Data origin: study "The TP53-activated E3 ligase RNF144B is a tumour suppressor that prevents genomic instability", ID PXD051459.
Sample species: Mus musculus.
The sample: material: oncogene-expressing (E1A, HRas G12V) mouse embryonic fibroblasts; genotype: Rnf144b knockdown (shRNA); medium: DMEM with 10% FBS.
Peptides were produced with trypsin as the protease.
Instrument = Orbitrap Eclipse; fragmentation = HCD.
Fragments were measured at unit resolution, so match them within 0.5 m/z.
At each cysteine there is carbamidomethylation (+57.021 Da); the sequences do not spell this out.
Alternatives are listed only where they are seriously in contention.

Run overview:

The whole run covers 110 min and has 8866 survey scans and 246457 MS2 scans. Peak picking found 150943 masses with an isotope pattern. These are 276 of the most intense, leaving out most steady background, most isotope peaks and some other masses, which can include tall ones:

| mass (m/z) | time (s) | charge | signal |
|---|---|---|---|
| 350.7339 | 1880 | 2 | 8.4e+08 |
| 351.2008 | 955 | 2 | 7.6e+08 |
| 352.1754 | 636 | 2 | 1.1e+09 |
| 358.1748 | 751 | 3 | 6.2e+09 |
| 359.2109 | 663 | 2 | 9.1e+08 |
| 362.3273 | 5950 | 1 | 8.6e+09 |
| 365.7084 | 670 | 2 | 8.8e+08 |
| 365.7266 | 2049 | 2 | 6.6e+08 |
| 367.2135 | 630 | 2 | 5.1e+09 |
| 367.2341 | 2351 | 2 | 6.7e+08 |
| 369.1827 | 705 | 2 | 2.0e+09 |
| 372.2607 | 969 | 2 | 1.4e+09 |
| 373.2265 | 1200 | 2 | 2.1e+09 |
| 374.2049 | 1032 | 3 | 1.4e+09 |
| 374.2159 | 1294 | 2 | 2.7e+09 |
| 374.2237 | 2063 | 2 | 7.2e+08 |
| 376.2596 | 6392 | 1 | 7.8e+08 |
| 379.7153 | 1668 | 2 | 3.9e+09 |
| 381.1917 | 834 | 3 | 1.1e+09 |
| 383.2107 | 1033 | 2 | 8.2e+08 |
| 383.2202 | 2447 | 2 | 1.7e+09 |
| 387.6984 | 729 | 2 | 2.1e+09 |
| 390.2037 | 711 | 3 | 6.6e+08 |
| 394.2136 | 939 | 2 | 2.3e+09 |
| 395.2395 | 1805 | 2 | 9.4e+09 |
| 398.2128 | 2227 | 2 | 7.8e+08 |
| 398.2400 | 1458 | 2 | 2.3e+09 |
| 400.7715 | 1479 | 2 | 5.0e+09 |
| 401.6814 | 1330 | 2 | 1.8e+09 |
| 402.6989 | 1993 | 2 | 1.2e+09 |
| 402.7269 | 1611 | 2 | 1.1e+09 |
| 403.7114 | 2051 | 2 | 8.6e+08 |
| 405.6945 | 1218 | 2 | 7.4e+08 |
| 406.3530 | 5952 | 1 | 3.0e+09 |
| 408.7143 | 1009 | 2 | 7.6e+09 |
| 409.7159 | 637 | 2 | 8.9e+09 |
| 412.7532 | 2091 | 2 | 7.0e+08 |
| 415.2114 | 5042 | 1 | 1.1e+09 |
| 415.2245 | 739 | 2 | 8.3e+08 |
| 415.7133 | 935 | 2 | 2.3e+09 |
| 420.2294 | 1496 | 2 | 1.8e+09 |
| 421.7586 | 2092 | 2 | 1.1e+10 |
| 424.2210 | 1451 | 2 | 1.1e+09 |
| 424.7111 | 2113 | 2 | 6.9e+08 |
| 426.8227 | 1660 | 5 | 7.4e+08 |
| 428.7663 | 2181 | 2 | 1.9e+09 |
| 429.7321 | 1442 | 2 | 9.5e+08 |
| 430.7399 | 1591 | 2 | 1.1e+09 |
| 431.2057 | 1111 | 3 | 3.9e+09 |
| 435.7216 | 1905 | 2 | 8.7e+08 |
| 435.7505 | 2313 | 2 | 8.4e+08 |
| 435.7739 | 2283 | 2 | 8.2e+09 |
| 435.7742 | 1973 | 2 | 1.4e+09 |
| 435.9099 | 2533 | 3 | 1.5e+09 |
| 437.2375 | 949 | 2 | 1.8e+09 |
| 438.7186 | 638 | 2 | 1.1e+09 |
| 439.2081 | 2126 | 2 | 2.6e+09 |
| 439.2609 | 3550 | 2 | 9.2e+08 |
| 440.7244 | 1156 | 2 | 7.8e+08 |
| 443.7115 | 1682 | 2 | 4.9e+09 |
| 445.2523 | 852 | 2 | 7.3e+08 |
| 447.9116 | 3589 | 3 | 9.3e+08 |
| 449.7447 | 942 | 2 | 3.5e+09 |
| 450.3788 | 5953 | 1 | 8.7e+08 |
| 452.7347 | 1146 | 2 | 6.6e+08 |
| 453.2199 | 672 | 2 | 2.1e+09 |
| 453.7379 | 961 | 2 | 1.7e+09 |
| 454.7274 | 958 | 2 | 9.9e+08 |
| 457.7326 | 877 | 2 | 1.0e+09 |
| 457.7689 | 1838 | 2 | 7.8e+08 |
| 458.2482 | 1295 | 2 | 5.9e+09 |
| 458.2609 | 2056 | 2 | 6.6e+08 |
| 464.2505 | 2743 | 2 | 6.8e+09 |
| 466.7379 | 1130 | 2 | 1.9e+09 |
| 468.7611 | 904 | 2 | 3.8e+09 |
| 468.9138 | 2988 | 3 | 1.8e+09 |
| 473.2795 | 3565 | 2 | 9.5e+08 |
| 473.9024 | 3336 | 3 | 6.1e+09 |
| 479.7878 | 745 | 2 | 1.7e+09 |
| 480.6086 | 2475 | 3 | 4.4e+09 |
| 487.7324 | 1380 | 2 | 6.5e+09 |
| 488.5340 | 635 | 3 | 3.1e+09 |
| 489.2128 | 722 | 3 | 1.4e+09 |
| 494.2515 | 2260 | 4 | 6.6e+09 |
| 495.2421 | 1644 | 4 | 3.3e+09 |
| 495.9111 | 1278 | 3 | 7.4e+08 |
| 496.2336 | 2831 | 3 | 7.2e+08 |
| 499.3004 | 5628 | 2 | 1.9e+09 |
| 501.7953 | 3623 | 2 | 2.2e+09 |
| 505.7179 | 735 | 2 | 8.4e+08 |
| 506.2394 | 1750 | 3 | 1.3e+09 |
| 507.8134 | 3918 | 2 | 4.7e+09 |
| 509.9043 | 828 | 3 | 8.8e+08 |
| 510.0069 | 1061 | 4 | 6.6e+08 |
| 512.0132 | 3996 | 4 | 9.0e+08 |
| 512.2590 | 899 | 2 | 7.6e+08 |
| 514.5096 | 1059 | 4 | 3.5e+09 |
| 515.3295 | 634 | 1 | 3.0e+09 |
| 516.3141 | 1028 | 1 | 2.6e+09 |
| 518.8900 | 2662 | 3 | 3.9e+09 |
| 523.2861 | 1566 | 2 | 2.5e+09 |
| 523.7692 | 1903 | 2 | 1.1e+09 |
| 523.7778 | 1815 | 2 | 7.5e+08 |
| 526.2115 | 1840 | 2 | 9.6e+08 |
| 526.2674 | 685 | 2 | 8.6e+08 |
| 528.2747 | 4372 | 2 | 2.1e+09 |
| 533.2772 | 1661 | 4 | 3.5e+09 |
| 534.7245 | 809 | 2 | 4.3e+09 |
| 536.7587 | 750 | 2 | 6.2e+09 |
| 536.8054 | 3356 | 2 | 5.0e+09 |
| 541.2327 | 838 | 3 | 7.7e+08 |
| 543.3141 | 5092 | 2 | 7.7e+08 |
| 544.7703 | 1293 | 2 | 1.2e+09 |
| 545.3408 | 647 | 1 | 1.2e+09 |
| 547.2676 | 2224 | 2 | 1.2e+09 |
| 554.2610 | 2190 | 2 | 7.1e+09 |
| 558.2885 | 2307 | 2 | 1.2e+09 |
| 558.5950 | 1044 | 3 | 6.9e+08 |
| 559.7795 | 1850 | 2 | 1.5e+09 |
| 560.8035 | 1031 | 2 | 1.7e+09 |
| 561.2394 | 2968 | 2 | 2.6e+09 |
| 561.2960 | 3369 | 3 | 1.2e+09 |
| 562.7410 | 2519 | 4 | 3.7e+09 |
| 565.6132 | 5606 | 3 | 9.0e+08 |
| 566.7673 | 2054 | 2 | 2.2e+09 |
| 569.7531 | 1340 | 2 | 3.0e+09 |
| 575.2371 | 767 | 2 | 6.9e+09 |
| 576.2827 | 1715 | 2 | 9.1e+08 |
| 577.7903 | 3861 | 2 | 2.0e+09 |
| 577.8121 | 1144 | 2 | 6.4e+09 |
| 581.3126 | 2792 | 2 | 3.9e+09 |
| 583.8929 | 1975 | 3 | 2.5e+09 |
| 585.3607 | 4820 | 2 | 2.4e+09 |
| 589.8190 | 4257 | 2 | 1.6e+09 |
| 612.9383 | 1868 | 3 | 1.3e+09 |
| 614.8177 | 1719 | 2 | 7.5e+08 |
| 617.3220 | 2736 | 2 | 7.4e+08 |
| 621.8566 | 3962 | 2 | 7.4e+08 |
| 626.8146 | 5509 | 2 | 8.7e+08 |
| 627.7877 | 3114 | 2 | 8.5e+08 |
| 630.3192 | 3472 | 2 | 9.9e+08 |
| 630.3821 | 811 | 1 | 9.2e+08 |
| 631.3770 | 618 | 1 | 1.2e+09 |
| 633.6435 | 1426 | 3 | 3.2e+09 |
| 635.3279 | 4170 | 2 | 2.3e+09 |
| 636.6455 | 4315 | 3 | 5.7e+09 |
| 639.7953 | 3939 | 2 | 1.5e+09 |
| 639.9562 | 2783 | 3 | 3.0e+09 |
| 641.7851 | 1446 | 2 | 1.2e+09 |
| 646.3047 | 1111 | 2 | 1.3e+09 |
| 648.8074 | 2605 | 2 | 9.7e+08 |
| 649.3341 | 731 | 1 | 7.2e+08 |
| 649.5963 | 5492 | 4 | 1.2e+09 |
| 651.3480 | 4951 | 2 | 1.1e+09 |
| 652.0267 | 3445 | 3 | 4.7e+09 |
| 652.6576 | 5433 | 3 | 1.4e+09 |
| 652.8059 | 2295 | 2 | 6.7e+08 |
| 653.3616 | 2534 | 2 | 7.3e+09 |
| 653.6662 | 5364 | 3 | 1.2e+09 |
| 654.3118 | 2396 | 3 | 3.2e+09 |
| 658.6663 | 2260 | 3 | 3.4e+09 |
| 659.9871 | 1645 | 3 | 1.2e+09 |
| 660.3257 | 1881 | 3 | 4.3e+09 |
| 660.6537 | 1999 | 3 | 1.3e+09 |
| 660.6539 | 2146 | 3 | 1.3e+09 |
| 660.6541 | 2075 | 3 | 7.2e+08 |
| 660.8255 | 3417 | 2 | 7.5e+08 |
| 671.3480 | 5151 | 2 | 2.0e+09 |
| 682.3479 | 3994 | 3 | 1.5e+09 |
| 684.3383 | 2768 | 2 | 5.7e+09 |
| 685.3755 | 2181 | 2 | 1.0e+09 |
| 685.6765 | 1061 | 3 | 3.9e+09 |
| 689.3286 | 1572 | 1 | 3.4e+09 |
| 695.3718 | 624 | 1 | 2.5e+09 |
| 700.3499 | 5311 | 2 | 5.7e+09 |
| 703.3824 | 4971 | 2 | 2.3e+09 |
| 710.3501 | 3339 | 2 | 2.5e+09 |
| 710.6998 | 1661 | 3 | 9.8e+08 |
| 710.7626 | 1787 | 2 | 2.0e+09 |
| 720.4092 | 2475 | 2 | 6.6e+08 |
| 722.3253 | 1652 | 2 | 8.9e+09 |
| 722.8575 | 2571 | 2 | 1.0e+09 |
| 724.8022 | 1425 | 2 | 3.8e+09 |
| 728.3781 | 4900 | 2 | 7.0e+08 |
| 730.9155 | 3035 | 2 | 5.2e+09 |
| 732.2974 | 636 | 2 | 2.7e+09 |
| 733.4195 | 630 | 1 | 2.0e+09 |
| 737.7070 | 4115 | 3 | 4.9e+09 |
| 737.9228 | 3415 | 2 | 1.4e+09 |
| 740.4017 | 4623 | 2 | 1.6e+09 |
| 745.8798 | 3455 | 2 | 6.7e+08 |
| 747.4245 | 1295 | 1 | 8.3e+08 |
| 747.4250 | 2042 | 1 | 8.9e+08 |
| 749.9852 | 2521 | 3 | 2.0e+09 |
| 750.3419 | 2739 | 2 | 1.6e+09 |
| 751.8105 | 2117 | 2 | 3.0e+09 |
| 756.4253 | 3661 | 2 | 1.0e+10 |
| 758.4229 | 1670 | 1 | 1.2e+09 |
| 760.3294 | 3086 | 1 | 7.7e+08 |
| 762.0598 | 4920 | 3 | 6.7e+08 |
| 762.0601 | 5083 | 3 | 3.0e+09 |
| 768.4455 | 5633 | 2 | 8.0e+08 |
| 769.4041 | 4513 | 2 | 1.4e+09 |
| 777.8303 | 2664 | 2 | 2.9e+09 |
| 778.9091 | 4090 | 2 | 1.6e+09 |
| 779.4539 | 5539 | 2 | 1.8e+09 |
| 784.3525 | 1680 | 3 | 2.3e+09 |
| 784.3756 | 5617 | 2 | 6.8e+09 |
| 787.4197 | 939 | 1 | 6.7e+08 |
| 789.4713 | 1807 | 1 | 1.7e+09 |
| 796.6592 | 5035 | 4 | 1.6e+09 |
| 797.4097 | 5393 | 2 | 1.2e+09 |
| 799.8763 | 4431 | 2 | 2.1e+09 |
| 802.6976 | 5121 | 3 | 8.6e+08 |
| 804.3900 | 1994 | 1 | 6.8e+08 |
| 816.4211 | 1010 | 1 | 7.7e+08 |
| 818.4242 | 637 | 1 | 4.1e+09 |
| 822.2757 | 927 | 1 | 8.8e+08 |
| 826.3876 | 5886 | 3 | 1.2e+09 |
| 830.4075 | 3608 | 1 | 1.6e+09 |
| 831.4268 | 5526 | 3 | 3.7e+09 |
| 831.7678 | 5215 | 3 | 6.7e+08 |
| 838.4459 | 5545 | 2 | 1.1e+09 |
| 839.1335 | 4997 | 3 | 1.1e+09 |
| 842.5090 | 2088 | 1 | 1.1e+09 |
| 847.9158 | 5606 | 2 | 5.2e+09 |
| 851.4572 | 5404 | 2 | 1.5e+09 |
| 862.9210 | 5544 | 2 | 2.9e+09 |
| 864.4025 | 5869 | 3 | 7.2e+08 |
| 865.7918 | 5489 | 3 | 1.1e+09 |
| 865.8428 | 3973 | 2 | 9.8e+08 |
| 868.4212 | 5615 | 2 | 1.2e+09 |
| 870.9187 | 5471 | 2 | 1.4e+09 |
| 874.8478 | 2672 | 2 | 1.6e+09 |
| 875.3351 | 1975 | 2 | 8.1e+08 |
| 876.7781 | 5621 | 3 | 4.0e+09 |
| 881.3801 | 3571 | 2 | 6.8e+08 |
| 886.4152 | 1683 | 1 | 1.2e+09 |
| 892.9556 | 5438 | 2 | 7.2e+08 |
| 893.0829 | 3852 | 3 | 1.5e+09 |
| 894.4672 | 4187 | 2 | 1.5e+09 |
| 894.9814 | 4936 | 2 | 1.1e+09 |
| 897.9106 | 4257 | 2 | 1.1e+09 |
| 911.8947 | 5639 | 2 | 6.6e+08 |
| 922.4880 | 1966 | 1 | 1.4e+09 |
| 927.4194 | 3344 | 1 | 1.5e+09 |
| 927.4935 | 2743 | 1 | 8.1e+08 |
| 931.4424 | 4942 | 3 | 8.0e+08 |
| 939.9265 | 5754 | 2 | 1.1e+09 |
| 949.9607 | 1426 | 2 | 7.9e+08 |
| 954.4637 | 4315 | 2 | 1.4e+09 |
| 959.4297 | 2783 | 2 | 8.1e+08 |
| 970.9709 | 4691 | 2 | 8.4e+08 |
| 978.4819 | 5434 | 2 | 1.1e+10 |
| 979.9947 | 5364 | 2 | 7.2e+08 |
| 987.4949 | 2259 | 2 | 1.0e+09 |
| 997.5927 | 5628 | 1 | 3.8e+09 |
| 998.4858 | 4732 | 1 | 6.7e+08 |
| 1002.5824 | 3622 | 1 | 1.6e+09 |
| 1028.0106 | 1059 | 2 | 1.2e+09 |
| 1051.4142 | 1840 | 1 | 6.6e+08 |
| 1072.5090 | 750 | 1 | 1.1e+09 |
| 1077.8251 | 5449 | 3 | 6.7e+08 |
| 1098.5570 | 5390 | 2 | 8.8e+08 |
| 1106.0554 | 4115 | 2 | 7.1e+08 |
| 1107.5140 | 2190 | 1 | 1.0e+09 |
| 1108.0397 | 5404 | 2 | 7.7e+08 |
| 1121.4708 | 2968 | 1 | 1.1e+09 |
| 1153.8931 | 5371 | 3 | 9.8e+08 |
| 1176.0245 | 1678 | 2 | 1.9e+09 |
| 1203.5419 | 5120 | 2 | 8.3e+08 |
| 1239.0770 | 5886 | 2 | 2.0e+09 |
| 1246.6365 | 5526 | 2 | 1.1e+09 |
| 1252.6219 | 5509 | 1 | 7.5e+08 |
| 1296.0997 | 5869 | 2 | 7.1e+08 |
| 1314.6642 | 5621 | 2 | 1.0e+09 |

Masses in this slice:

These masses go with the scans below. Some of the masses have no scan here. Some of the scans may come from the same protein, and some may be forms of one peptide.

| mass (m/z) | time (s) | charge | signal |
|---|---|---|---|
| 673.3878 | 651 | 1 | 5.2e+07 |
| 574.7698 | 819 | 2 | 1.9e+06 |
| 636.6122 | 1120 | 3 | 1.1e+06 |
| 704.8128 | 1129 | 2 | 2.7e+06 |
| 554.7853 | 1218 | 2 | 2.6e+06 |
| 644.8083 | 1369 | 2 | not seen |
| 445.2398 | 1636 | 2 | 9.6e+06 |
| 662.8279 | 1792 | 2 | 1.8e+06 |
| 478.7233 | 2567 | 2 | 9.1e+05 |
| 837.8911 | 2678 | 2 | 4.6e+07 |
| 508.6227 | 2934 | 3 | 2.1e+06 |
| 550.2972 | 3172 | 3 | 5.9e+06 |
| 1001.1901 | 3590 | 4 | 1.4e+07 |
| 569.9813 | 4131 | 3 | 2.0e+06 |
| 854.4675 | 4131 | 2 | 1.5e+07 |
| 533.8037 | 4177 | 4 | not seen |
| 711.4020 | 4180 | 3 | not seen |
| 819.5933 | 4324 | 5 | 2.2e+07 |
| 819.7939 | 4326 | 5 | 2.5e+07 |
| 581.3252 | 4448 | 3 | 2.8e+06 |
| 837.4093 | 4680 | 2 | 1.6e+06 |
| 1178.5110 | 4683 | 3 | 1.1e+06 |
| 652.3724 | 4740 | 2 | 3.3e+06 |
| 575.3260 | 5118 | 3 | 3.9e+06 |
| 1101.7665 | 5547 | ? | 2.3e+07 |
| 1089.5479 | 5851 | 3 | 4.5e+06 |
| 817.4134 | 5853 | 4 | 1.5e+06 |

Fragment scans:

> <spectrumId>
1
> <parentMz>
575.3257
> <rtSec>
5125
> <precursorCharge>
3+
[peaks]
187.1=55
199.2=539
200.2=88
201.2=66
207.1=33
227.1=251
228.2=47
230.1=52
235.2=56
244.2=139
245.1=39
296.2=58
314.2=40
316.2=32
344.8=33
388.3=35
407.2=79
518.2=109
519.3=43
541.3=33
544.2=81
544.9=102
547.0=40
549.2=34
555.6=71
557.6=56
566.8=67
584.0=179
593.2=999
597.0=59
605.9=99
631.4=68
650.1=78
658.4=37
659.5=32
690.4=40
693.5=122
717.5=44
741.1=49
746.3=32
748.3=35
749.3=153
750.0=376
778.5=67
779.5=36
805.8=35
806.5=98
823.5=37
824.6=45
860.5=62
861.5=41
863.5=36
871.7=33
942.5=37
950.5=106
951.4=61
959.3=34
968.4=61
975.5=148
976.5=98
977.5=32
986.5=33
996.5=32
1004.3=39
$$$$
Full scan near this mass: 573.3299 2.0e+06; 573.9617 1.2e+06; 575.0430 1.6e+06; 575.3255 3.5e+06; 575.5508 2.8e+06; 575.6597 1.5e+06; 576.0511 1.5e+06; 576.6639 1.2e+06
Best hit: LLLSIPHSDLLDYPK (prob. 99%)
Protein: Exportin-7 (Xpo7, Q9EPK7)
Peak labels: 244.2 y(2); 407.2 y(3); 748.3 y(6); 863.5 y(7); 950.5 y(8); 544.2 y(9)++; 593.2 y(10)++; 749.3 y(13)++; 584.0 y(10)-H2O++; 199.2 a(2); 227.1 b(2) or y(2)-NH3; 951.4 y(8) isotope

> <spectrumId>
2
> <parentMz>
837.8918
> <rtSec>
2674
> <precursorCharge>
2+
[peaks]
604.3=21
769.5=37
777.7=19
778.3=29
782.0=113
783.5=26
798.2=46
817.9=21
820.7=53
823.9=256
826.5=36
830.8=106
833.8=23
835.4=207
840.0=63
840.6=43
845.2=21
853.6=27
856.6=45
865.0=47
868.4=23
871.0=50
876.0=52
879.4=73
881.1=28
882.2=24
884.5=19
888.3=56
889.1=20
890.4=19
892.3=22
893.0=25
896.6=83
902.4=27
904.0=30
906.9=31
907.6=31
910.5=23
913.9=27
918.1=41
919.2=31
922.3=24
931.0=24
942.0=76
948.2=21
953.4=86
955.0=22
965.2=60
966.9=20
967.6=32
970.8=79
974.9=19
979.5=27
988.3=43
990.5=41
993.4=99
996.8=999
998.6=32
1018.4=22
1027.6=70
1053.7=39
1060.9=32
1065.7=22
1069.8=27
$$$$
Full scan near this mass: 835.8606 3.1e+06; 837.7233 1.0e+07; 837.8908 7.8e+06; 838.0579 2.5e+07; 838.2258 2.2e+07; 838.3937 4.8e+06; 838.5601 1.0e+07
Best hit: GFGGTAGMAFVGTVCSR (prob. 40%) / another sequence or form (prob. 60%)
Protein: Disintegrin and metalloproteinase domain-containing protein 9 (Adam9, Q61072), if the peptide is right
Peak labels: 778.3 y(7); 996.8 y(9); 879.4 b(10)-H2O

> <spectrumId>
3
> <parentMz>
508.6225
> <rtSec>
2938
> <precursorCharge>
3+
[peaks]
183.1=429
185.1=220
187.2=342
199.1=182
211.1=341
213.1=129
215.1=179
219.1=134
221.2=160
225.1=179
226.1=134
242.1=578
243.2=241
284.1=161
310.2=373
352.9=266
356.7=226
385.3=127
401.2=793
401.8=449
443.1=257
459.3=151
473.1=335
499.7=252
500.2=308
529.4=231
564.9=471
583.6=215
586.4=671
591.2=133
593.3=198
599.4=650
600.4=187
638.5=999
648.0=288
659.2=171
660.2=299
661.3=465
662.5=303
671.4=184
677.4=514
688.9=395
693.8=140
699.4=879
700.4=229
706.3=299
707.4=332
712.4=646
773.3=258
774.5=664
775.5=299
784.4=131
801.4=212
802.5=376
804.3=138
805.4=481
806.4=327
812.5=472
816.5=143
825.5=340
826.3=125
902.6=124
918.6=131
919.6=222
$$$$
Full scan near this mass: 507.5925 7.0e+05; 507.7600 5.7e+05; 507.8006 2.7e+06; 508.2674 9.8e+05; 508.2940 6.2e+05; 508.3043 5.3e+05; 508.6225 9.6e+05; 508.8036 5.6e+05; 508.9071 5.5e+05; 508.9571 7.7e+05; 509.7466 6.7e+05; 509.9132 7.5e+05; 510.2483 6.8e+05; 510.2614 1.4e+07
Best hit: RNSDLLLLVDTHK (prob. 99%)
Protein: Protein GOLM2 (Golm2, Q6P2L7)
Peak labels: 284.1 y(2); 385.3 y(3); 500.2 y(4); 599.4 y(5); 712.4 y(6); 356.7 y(6)++; 825.5 y(7); 473.1 b(4); 586.4 b(5); 699.4 b(6); 812.5 b(7); 600.4 y(5) isotope; 700.4 b(6) isotope

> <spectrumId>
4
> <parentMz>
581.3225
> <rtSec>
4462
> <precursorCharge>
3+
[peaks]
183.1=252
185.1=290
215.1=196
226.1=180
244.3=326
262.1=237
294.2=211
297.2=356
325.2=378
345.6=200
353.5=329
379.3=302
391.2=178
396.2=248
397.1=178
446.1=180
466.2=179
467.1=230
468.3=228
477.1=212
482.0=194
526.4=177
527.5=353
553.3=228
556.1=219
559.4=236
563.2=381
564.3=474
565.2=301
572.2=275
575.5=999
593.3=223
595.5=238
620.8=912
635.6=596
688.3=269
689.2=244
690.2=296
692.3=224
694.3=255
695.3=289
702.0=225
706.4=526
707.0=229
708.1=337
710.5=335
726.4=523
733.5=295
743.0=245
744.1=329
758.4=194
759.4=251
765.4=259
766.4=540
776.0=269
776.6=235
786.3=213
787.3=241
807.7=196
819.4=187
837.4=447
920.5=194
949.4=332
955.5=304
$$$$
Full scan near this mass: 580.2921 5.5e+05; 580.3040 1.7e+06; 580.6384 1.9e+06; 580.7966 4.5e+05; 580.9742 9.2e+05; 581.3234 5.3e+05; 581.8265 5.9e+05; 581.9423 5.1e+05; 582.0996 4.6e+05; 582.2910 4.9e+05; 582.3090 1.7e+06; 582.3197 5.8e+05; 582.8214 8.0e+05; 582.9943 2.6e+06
Best hit: VSSGYVPPPVATPFVPK (prob. 99%)
Protein: Zyxin (Zyx, Q62523)
Peak labels: 244.3 y(2); 294.2 y(5)++; 688.3 y(6); 759.4 y(7); 955.5 y(9); 706.4 y(13)++; 593.3 b(6); 690.2 b(7); 787.3 b(8); 226.1 y(2)-H2O; 325.2 y(3)-H2O

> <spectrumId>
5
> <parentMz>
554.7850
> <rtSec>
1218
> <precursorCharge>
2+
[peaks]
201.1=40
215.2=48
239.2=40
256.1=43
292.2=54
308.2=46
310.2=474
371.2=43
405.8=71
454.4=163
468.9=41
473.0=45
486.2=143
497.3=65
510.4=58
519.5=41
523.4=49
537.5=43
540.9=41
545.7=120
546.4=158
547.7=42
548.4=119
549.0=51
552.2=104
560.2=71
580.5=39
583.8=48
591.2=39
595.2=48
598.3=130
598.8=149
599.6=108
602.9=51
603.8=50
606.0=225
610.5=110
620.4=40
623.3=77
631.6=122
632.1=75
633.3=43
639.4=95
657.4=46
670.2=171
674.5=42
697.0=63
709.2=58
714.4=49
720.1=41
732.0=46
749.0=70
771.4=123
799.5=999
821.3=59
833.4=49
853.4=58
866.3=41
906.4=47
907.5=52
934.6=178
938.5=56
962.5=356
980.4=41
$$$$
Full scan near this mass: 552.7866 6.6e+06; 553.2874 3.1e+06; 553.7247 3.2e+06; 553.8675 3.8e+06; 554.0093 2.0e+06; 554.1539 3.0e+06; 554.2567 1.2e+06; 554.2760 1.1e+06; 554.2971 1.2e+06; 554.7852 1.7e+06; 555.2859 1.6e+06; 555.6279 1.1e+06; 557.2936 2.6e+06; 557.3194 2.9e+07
Best hit: VRDDIAEYK (prob. 99%)
Protein: Bystin (Bysl, O54825)
Peak labels: 310.2 y(2); 623.3 y(5); 853.4 y(7); 256.1 b(2); 371.2 b(3); 486.2 b(4); 670.2 b(6); 799.5 b(7); 962.5 b(8); 292.2 y(2)-H2O; 239.2 b(2)-NH3; 771.4 a(7); 545.7 p-H2O++

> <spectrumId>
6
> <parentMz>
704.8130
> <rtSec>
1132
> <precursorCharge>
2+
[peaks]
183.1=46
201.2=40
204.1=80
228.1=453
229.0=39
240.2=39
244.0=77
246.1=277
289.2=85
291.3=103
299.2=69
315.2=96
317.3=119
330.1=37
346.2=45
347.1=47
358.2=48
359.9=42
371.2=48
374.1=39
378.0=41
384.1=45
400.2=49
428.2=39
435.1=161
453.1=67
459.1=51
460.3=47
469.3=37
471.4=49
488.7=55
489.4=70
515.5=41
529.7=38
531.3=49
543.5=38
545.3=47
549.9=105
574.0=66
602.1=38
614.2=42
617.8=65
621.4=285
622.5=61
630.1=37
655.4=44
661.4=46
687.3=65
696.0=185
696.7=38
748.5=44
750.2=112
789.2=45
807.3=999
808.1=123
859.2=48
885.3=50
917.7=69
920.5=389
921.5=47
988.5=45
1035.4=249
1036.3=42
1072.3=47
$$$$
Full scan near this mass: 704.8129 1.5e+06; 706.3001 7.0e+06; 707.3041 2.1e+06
Best hit: SSAAGDIGEADGSSGK (prob. 99%)
Protein: Bromodomain-containing protein 8 (Brd8, Q8R3B7)
Peak labels: 204.1 y(2); 291.3 y(3); 435.1 y(5); 621.4 y(7); 750.2 y(8); 807.3 y(9); 920.5 y(10); 1035.4 y(11); 246.1 b(3); 317.3 b(4); 374.1 b(5); 489.4 b(6); 859.2 b(10); 228.1 b(3)-H2O; 299.2 b(4)-H2O; 289.2 a(4); 346.2 a(5); 696.0 p-H2O++; 622.5 y(7) isotope; 921.5 y(10) isotope; 1036.3 y(11) isotope

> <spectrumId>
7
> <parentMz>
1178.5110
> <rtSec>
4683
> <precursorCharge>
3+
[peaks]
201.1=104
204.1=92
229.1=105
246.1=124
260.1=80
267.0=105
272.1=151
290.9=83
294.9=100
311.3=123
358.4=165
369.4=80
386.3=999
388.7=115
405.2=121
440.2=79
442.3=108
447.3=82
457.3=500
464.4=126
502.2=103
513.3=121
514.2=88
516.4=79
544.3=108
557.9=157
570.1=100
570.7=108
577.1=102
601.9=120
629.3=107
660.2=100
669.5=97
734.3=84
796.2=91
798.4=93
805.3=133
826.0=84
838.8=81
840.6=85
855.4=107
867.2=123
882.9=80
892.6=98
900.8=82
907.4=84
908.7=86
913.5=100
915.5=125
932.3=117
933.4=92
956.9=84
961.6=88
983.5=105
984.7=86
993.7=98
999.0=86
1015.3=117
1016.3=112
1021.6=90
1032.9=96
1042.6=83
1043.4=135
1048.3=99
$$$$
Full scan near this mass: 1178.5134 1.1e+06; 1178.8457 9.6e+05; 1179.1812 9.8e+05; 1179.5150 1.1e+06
Best hit: LASYLSGCHGDGGEEGLPMEAEACEDEVLAPGGR (prob. 90%)
Protein: Protein FAM83H (Fam83h, Q148V8)
Peak labels: 386.3 y(4); 457.3 y(5); 669.5 y(7); 798.4 y(8); 913.5 y(9); 1042.6 y(10); 272.1 b(3); 440.2 y(5)-NH3

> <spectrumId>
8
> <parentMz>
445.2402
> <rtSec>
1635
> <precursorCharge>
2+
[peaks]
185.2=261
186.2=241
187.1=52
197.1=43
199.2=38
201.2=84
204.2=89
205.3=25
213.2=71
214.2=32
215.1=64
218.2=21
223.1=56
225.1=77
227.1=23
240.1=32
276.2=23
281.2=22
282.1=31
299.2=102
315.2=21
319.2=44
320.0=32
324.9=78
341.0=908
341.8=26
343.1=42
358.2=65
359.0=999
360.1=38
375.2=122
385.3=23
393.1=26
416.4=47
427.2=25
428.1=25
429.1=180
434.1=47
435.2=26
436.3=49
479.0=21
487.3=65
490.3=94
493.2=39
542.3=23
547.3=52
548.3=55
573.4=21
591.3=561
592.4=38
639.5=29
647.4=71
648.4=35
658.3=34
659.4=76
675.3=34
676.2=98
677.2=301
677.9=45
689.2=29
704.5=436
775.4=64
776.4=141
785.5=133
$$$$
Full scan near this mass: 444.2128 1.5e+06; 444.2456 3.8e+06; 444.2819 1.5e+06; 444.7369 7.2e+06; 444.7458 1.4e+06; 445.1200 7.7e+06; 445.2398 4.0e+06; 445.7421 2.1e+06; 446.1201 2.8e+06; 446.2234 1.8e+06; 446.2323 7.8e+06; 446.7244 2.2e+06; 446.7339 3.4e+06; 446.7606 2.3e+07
Best hit: NAITDVTR (prob. 95%)
Protein: Exportin-7 (Xpo7, Q9EPK7)
Peak labels: 276.2 y(2); 375.2 y(3); 490.3 y(4); 591.3 y(5); 704.5 y(6); 775.4 y(7); 299.2 b(3); 358.2 y(3)-NH3; 573.4 y(5)-H2O; 281.2 b(3)-H2O; 282.1 b(3)-NH3; 592.4 y(5) isotope

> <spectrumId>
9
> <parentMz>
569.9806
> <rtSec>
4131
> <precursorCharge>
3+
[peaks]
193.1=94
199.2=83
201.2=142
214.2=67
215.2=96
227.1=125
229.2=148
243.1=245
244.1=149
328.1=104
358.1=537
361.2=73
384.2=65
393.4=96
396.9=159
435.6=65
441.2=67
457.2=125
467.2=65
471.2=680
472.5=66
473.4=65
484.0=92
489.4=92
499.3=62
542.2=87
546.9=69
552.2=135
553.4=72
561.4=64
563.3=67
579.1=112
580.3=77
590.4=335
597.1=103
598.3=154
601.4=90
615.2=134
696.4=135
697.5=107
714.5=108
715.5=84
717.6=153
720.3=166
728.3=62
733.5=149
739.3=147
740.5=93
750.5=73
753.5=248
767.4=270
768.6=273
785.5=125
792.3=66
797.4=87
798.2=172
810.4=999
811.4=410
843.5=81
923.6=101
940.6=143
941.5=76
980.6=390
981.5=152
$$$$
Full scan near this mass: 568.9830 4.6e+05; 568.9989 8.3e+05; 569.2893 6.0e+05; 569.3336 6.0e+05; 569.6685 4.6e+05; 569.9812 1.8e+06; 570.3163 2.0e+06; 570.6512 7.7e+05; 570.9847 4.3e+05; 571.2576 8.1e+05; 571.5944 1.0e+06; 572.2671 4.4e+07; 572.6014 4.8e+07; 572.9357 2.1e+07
Best hit: VNNSSLIGLGYTQTLK (prob. 90%)
Protein: Non-selective voltage-gated ion channel VDAC1 (Vdac1, Q60932)
Peak labels: 361.2 y(3); 489.4 y(4); 590.4 y(5); 753.5 y(6); 810.4 y(7); 923.6 y(8); 980.6 y(9); 214.2 b(2); 328.1 b(3); 615.2 b(6); 728.3 b(7); 785.5 b(8); 393.4 b(8)++; 792.3 y(7)-H2O; 598.3 b(6)-NH3; 767.4 b(8)-H2O; 384.2 b(8)-H2O++; 601.4 b(12)-H2O++; 811.4 y(7) isotope; 981.5 y(9) isotope

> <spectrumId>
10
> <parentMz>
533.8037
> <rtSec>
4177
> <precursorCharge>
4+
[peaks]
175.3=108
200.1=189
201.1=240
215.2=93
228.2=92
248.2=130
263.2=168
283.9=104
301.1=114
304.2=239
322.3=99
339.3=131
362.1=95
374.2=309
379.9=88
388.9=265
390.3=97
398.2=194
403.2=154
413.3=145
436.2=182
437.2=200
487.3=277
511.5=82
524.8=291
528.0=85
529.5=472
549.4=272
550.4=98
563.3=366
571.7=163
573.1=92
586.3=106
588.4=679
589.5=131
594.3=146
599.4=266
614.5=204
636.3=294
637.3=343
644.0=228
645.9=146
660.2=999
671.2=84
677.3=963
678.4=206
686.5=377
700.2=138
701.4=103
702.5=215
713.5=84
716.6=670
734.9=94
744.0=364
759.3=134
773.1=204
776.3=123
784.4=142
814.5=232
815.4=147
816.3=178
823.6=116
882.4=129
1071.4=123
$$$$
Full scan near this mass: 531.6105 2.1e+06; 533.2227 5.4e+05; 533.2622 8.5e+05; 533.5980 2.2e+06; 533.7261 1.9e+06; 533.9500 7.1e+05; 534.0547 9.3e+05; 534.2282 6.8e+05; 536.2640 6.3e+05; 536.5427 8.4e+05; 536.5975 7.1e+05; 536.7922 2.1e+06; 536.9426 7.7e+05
Best hit: RQLPVLWHQCLLTLAQR (prob. 99%)
Protein: Bystin (Bysl, O54825)
Peak labels: 175.3 y(1); 374.2 y(3); 487.3 y(4); 588.4 y(5); 814.5 y(7); 713.5 y(11)++; 398.2 b(3); 248.2 b(4)++; 594.3 b(5); 660.2 b(10)++; 716.6 b(11)++; 773.1 b(12)++; 823.6 b(13)++; 529.5 p-H2O++++; 589.5 y(5) isotope; 815.4 y(7) isotope

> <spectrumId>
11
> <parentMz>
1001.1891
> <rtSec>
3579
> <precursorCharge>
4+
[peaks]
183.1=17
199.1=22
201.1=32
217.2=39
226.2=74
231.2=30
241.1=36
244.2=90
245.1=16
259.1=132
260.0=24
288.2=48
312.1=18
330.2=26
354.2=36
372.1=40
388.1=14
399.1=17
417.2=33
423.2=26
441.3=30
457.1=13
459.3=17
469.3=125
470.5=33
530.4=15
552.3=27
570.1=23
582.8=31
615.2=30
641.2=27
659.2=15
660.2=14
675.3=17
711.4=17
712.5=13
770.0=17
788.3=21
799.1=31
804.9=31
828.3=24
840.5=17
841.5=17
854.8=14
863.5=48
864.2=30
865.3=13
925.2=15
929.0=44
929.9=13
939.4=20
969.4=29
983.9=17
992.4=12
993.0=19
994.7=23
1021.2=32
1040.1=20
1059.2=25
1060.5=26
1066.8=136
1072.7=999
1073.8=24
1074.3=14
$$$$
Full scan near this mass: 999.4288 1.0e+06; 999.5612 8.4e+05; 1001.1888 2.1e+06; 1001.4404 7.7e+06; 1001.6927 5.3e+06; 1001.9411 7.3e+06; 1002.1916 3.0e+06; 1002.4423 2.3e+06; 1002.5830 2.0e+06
Best hit: EEISEAEPGGGSSGDGRPPEESTQEMMEEEEEIPKPK (prob. 90%)
Protein: Eukaryotic peptide chain release factor GTP-binding subunit ERF3A (Gspt1, Q8R050)
Peak labels: 244.2 y(2); 469.3 y(4); 969.4 y(8); 259.1 b(2); 788.3 b(7); 241.1 b(2)-H2O; 441.3 b(4)-H2O; 570.1 b(5)-H2O; 641.2 b(6)-H2O; 470.5 y(4) isotope

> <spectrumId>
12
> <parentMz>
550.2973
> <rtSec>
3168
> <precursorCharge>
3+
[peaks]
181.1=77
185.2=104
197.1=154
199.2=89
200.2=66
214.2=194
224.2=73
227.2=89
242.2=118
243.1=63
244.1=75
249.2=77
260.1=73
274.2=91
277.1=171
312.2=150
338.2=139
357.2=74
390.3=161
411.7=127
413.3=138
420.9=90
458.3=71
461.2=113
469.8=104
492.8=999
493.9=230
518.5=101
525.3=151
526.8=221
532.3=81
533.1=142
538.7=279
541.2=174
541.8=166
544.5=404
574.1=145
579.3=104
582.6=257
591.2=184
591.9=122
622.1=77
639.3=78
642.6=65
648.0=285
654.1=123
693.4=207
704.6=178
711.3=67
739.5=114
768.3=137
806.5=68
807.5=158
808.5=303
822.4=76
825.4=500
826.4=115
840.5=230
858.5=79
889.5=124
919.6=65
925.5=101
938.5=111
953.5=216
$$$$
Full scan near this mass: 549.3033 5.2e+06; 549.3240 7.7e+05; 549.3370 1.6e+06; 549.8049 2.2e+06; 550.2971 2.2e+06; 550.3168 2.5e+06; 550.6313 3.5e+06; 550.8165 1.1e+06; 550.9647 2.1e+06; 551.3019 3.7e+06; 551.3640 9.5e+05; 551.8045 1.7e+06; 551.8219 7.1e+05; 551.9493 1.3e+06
Best hit: QLLLENLGNENVHR (prob. 99%)
Protein: Importin subunit beta-1 (Kpnb1, P70168)
Peak labels: 312.2 y(2); 525.3 y(4); 768.3 y(6); 825.4 y(7); 938.5 y(8); 469.8 y(8)++; 526.8 y(9)++; 591.2 y(10)++; 648.0 y(11)++; 704.6 y(12)++; 242.2 b(2); 711.3 b(6); 224.2 b(2)-H2O; 338.2 b(3)-NH3; 579.3 b(5)-H2O; 693.4 b(6)-H2O; 806.5 b(7)-H2O; 214.2 a(2); 544.5 p-H2O+++; 826.4 y(7) isotope

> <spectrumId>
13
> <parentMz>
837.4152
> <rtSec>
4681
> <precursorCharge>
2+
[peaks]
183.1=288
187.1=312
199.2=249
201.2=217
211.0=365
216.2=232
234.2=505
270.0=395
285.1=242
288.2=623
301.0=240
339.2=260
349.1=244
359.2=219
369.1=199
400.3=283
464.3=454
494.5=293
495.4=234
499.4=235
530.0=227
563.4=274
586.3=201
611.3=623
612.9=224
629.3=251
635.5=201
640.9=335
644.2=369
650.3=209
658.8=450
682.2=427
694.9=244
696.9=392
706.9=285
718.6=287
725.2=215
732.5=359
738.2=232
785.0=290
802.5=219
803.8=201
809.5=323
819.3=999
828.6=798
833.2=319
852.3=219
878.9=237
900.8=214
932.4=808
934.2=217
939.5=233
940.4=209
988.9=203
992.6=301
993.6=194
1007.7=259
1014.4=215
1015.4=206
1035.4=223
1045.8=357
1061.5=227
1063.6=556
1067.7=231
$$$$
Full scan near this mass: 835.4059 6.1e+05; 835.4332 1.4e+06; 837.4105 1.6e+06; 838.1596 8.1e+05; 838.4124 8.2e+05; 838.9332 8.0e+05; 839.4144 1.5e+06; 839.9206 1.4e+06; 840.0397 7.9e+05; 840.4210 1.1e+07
Best hit: ADTVNQILHAFDDSK (prob. 90%)
Protein: Scaffold attachment factor B2 (Safb2, Q80YR5)
Peak labels: 234.2 y(2); 349.1 y(3); 464.3 y(4); 611.3 y(5); 819.3 y(7); 932.4 y(8); 1045.8 y(9); 644.2 y(11)++; 187.1 b(2); 288.2 b(3); 629.3 b(6); 992.6 b(9); 1063.6 b(10); 216.2 y(2)-H2O; 359.2 a(4); 828.6 p-H2O++; 993.6 b(9) isotope

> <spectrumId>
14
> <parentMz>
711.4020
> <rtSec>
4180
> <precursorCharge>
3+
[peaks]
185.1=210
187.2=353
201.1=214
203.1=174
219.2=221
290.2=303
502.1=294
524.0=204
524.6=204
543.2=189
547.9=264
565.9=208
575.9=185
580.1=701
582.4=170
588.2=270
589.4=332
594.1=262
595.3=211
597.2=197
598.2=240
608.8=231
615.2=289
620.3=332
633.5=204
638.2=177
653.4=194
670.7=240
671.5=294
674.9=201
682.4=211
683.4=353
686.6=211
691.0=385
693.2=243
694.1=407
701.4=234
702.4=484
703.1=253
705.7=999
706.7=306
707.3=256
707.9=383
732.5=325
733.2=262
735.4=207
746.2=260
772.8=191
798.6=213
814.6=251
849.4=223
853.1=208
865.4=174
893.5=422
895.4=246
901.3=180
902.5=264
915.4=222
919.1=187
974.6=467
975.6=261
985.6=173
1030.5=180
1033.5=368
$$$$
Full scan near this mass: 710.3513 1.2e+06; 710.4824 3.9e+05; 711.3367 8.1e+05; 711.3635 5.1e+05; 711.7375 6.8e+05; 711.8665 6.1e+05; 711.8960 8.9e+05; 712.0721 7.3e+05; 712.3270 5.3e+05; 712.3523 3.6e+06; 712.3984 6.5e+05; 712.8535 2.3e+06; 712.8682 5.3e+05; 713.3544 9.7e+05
Best hit: RQLPVLWHQCLLTLAQR (prob. 99%)
Protein: Bystin (Bysl, O54825)
Peak labels: 588.2 y(5); 701.4 y(6); 974.6 y(8); 620.3 y(10)++; 893.5 b(7); 1030.5 b(8); 580.1 b(9)++; 772.8 b(12)++; 707.3 b(6) or b(11)-H2O++; 814.6 y(7) or b(13)-H2O++; 915.4 b(15)++ or y(15)-H2O++; 705.7 p-H2O+++; 975.6 y(8) isotope

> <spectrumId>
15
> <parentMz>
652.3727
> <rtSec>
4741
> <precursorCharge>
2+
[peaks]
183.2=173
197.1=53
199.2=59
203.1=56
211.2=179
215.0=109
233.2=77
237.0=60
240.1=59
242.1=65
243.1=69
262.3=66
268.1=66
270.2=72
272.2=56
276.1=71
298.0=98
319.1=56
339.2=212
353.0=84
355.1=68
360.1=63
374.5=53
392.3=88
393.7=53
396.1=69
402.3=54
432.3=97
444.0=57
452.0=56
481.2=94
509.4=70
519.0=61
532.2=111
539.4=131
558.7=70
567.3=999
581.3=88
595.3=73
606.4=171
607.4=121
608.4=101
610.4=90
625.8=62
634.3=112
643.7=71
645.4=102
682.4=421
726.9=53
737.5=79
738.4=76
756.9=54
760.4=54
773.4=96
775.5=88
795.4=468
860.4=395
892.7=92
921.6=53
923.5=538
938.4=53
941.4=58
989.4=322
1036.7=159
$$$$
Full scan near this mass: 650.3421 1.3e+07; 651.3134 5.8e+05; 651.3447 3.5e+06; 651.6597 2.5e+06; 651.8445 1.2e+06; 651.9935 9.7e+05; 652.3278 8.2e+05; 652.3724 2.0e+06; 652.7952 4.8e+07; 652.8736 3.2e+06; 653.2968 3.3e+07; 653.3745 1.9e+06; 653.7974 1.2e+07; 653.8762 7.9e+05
Best hit: GLPLQLSYLGSR (prob. 99%)
Protein: Testis-expressed protein 10 (Tex10, Q3URQ0)
Peak labels: 262.3 y(2); 319.1 y(3); 432.3 y(4); 595.3 y(5); 682.4 y(6); 795.4 y(7); 923.5 y(8); 1036.7 y(9); 519.0 y(9)++; 567.3 y(10)++; 268.1 b(3); 509.4 b(5)

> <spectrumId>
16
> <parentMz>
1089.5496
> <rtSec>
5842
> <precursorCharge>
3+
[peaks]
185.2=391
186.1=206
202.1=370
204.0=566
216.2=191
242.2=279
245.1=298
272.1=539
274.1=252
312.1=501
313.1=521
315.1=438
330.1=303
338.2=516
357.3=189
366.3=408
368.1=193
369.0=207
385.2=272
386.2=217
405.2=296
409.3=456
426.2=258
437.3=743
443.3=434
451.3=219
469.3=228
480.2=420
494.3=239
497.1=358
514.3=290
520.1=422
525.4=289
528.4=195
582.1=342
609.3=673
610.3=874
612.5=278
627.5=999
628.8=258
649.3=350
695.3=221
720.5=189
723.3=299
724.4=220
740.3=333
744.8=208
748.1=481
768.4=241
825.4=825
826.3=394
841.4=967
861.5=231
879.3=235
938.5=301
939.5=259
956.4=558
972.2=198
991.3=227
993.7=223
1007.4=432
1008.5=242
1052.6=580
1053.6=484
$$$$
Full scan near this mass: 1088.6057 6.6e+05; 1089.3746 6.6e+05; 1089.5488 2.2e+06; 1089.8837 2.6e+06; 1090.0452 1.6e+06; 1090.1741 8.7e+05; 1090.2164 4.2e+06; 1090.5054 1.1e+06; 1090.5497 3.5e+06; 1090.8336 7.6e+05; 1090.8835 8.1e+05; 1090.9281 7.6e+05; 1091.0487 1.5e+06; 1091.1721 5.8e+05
Compared with scan 12, the neutral mass is about 1617.76 Da heavier. The peaks in common include scan 12's y(2), y(4), y(6), y(7) and y(8).
Best hit: ALQSNILPFCDEVMQLLLENLGNENVHR (prob. 90%)
Protein: Importin subunit beta-1 (Kpnb1, P70168)
Peak labels: 312.1 y(2); 525.4 y(4); 768.4 y(6); 825.4 y(7); 938.5 y(8); 1052.6 y(9); 185.2 b(2); 313.1 b(3); 514.3 b(5); 627.5 b(6); 740.3 b(7); 723.3 b(7)-NH3; 826.3 y(7) isotope; 1053.6 y(9) isotope

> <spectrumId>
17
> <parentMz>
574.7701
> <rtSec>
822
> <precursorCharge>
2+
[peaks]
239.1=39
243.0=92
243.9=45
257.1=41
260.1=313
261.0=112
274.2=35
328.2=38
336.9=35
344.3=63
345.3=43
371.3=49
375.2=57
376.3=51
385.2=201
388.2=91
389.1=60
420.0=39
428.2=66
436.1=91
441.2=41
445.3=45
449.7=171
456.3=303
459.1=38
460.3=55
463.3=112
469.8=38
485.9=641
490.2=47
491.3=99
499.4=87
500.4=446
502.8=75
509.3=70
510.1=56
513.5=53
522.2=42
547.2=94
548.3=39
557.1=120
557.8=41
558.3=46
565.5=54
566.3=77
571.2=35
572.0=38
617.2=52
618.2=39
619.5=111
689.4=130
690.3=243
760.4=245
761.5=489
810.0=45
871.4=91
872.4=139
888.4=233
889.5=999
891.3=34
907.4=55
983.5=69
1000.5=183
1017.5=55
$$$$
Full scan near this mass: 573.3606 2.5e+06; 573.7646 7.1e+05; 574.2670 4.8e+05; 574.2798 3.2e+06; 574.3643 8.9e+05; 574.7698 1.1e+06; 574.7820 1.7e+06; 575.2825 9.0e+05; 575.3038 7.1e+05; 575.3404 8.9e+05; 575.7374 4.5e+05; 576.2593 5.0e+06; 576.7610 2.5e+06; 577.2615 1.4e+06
Best hit: MQQAAQ[+0.9840]DTVR (prob. 75%) / MQQ[+0.9840]AAQDTVR (prob. 20%)
Positional isomers that this scan does not fully resolve.
Protein: BBSome interacting protein 1 (Bbip1, J3QMK2)
Peak labels for the leading candidate: 274.2 y(2); 375.2 y(3); 490.2 y(4); 619.5 y(5); 690.3 y(6); 761.5 y(7); 889.5 y(8); 1017.5 y(9); 509.3 y(9)++; 260.1 b(2); 388.2 b(3); 459.1 b(4); 257.1 y(2)-NH3; 871.4 y(8)-H2O; 872.4 y(8)-NH3; 1000.5 y(9)-NH3; 500.4 y(9)-H2O++; 243.0 b(2)-NH3; 441.2 b(4)-H2O

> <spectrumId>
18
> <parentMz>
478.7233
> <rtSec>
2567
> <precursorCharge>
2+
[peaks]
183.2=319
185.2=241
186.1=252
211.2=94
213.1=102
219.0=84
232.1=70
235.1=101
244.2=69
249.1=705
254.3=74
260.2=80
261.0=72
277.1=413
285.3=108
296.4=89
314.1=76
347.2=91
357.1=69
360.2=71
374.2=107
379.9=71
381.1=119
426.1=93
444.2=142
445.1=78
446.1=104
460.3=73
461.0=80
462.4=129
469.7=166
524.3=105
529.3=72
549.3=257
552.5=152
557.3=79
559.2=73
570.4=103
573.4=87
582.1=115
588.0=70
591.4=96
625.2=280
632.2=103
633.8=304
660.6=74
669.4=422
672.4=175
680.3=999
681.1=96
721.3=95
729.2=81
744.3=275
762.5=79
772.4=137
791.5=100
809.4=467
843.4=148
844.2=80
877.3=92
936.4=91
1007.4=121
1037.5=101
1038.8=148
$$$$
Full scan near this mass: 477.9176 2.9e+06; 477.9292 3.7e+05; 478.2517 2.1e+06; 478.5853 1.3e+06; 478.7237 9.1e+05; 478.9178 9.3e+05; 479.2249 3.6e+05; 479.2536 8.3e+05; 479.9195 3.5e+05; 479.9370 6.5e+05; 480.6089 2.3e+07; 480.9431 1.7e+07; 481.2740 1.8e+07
Best hit: FEMSDSLK (prob. 99%)
Protein: Bromodomain-containing protein 8 (Brd8, Q8R3B7)
Peak labels: 260.2 y(2); 347.2 y(3); 232.1 y(4)++; 549.3 y(5); 680.3 y(6); 809.4 y(7); 277.1 b(2); 249.1 a(2); 469.7 p-H2O++

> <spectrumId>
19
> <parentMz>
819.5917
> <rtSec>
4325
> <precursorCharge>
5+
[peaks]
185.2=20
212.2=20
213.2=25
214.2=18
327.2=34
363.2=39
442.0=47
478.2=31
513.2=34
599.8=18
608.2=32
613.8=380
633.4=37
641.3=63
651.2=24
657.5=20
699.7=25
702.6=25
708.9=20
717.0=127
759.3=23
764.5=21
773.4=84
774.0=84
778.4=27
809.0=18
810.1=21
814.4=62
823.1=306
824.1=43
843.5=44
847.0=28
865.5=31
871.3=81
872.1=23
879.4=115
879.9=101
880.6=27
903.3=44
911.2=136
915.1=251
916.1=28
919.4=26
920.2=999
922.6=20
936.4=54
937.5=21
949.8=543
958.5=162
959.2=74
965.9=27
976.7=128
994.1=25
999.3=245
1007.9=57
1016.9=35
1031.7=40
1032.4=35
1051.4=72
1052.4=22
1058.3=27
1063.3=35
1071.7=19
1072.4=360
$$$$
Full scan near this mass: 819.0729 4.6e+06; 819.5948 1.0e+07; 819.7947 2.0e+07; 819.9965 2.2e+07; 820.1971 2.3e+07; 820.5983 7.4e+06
Best hit: LVLGTHTSDEQNHLVIASVQLPNDDAQFDASHYDSEK (prob. 99%)
Protein: Histone-binding protein RBBP4 (Rbbp4, Q60972)
Peak labels: 363.2 y(3); 478.2 y(4); 641.3 y(5); 778.4 y(6); 865.5 y(7); 936.4 y(8); 1051.4 y(9); 871.3 y(15)++; 920.2 y(16)++; 976.7 y(17)++; 213.2 b(2); 717.0 b(13)++; 773.4 b(14)++; 823.1 b(15)++; 879.4 b(16)++; 915.1 b(17)++; 958.5 b(18)++; 1072.4 b(20)++; 919.4 y(8)-NH3; 949.8 b(18)-H2O++; 999.3 b(19)-H2O++; 185.2 a(2); 937.5 y(8) isotope; 1052.4 y(9) isotope

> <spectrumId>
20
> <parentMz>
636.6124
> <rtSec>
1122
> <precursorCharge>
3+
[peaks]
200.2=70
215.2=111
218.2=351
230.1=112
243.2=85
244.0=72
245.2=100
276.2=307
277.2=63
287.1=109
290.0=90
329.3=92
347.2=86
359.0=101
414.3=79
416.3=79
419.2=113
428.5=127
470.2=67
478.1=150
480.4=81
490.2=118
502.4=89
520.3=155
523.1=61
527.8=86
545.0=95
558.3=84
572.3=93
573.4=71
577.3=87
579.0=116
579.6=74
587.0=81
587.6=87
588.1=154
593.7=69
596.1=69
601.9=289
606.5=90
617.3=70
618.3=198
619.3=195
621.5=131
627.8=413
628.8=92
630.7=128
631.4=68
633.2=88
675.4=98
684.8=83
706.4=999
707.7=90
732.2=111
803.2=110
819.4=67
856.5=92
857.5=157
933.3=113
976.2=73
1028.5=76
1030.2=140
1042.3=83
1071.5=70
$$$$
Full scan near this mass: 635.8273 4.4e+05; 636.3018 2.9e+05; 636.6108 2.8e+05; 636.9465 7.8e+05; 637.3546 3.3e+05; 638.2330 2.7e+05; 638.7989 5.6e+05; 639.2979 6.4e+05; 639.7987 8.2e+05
Best hit: KDEAGSSGAGDNLADEDTR (prob. 99%)
Protein: Protein FAM83H (Fam83h, Q148V8)
Peak labels: 276.2 y(2); 520.3 y(4); 706.4 y(6); 819.4 y(7); 933.3 y(8); 588.1 b(6); 732.2 b(8); 803.2 b(9); 601.9 b(13)++; 630.7 p-H2O+++

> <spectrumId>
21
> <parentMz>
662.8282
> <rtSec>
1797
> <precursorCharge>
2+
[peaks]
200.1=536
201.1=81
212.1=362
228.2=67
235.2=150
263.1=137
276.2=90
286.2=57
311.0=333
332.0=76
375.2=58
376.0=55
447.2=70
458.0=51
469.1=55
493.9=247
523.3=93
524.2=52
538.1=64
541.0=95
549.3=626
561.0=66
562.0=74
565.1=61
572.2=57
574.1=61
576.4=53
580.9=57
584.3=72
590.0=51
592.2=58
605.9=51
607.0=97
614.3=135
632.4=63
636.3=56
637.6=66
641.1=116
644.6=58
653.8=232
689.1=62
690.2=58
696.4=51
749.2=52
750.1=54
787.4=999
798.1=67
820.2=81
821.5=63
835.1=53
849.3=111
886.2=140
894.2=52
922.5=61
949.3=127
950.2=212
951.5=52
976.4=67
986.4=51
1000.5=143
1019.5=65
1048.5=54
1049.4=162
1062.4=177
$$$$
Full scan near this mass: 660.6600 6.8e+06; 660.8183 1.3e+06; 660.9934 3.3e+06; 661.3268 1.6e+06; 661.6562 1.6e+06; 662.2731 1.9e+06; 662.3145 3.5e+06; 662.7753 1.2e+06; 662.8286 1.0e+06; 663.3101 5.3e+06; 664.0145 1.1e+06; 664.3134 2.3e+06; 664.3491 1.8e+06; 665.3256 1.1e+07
Best hit: NIPNVPENDANK (prob. 99%)
Protein: Protein GOLM2 (Golm2, Q6P2L7)
Peak labels: 332.0 y(3); 447.2 y(4); 561.0 y(5); 787.4 y(7); 886.2 y(8); 1000.5 y(9); 549.3 y(10)++; 605.9 y(11)++; 228.2 b(2); 538.1 b(5); 976.4 b(9)-NH3; 200.1 a(2); 653.8 p-H2O++

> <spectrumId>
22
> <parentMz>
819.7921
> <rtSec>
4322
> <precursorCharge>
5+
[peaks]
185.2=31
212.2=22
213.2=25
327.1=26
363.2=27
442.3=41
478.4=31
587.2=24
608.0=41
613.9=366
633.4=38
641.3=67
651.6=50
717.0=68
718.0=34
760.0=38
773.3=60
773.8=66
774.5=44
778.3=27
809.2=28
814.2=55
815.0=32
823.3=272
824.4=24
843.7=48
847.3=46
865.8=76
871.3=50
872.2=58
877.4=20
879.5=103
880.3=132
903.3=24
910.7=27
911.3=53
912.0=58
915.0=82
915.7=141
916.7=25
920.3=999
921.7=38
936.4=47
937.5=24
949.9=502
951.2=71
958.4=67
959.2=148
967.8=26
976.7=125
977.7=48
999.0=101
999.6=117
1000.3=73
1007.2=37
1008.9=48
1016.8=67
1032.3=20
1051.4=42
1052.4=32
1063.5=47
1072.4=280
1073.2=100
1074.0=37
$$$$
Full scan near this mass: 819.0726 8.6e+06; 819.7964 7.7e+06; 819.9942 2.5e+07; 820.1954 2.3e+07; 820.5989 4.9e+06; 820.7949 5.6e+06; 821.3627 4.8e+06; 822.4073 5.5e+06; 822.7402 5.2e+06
Best hit: LVLGTHTSDEQNHLVIASVQLPN[+0.9840]DDAQFDASHYDSEK (prob. 40%) / LVLGTHTSDEQN[+0.9840]HLVIASVQLPNDDAQFDASHYDSEK (prob. 30%) / LVLGTHTSDEQNHLVIASVQLPNDDAQFDASHYDSEK as its M+1 isotope (prob. 15%) / another sequence or form (prob. 15%)
Protein: Histone-binding protein RBBP4 (Rbbp4, Q60972)
Peak labels for the leading candidate: 363.2 y(3); 641.3 y(5); 778.3 y(6); 936.4 y(8); 1051.4 y(9); 920.3 y(16)++; 976.7 y(17)++; 213.2 b(2); 823.3 b(15)++; 879.5 b(16)++; 915.0 b(17)++; 1072.4 b(20)++; 847.3 y(7)-H2O; 999.0 b(19)-H2O++; 185.2 a(2); 949.9 b(18)-H2O++ or b(18)-NH3++; 937.5 y(8) isotope; 1052.4 y(9) isotope

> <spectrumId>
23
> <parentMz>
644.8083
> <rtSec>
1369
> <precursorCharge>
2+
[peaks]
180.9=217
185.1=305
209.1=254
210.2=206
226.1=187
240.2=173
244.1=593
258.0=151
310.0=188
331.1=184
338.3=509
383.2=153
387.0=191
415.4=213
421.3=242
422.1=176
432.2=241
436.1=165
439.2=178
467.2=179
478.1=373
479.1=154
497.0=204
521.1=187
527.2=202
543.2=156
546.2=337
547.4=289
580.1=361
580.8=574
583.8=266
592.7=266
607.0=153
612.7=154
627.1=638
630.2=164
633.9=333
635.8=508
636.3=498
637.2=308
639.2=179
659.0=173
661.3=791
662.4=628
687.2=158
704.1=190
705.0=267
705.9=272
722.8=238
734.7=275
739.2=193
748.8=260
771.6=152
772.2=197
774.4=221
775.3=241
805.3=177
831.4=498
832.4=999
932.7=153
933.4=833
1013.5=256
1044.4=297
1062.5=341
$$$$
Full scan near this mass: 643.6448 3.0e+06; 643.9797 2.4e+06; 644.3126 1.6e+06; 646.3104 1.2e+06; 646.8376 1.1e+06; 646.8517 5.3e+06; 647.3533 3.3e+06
Best hit: EPETGLDNTSPK as its M+1 isotope (prob. 99%)
Protein: Cyclin-G-associated kinase (Gak, Q99KY4)
Peak labels: 244.1 y(2); 331.1 y(3); 432.2 y(4); 546.2 y(5); 661.3 y(6); 774.4 y(7); 831.4 y(8); 1044.4 b(10); 226.1 y(2)-H2O; 209.1 b(2)-H2O; 439.2 b(4)-H2O; 636.3 p-NH3++

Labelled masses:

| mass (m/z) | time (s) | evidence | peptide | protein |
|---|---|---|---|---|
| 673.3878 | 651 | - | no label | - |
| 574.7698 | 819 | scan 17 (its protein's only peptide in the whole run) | MQQAAQ[+0.9840]DTVR (site uncertain) | Bbip1 (rests on one peptide) |
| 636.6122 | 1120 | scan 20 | KDEAGSSGAGDNLADEDTR | Fam83h |
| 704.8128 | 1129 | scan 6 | SSAAGDIGEADGSSGK | Brd8 |
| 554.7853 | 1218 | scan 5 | VRDDIAEYK | Bysl |
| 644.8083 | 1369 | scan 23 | EPETGLDNTSPK as its M+1 isotope | Gak |
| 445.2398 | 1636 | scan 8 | NAITDVTR | Xpo7 |
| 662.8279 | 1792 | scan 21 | NIPNVPENDANK | Golm2 |
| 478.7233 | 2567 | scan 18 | FEMSDSLK | Brd8 |
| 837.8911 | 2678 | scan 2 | GFGGTAGMAFVGTVCSR (only a guess) | Adam9, if the peptide is right |
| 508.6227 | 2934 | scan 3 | RNSDLLLLVDTHK | Golm2 |
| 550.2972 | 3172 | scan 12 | QLLLENLGNENVHR | Kpnb1 |
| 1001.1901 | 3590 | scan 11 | EEISEAEPGGGSSGDGRPPEESTQEMMEEEEEIPKPK | Gspt1 |
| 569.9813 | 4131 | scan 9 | VNNSSLIGLGYTQTLK | Vdac1 |
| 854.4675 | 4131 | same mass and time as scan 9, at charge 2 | VNNSSLIGLGYTQTLK | Vdac1 |
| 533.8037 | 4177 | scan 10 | RQLPVLWHQCLLTLAQR | Bysl |
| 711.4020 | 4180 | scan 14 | RQLPVLWHQCLLTLAQR | Bysl |
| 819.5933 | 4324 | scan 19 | LVLGTHTSDEQNHLVIASVQLPNDDAQFDASHYDSEK | Rbbp4 |
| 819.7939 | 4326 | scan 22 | LVLGTHTSDEQNHLVIASVQLPN[+0.9840]DDAQFDASHYDSEK (modification uncertain) | Rbbp4 |
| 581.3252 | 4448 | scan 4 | VSSGYVPPPVATPFVPK | Zyx |
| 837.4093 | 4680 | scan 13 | ADTVNQILHAFDDSK | Safb2 |
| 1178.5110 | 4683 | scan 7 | LASYLSGCHGDGGEEGLPMEAEACEDEVLAPGGR | Fam83h |
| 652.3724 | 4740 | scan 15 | GLPLQLSYLGSR | Tex10 |
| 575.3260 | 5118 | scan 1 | LLLSIPHSDLLDYPK | Xpo7 |
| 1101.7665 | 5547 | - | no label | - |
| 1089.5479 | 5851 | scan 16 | ALQSNILPFCDEVMQLLLENLGNENVHR | Kpnb1 |
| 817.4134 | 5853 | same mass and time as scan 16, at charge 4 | ALQSNILPFCDEVMQLLLENLGNENVHR | Kpnb1 |

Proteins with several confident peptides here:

- Scans 1 and 8: 2 peptides of Exportin-7 (Xpo7, Q9EPK7). These scans cover residues 132-139 and 871-885 of its 1087 residues.
- Scans 3 and 21: 2 peptides of Protein GOLM2 (Golm2, Q6P2L7). These scans cover residues 66-78 and 215-226 of its 435 residues.
- Scans 5, 10 and 14: 2 peptides of Bystin (Bysl, O54825). These scans cover residues 257-265 and 371-387 of its 436 residues.
- Scans 6 and 18: 2 peptides of Bromodomain-containing protein 8 (Brd8, Q8R3B7). These scans cover residues 623-638 and 678-685 of its 951 residues.
- Scans 7 and 20: 2 peptides of Protein FAM83H (Fam83h, Q148V8). These scans cover residues 582-615 and 1172-1190 of its 1209 residues.
- Scans 12 and 16: 2 peptides of Importin subunit beta-1 (Kpnb1, P70168). These scans cover residues 680-707 of its 876 residues.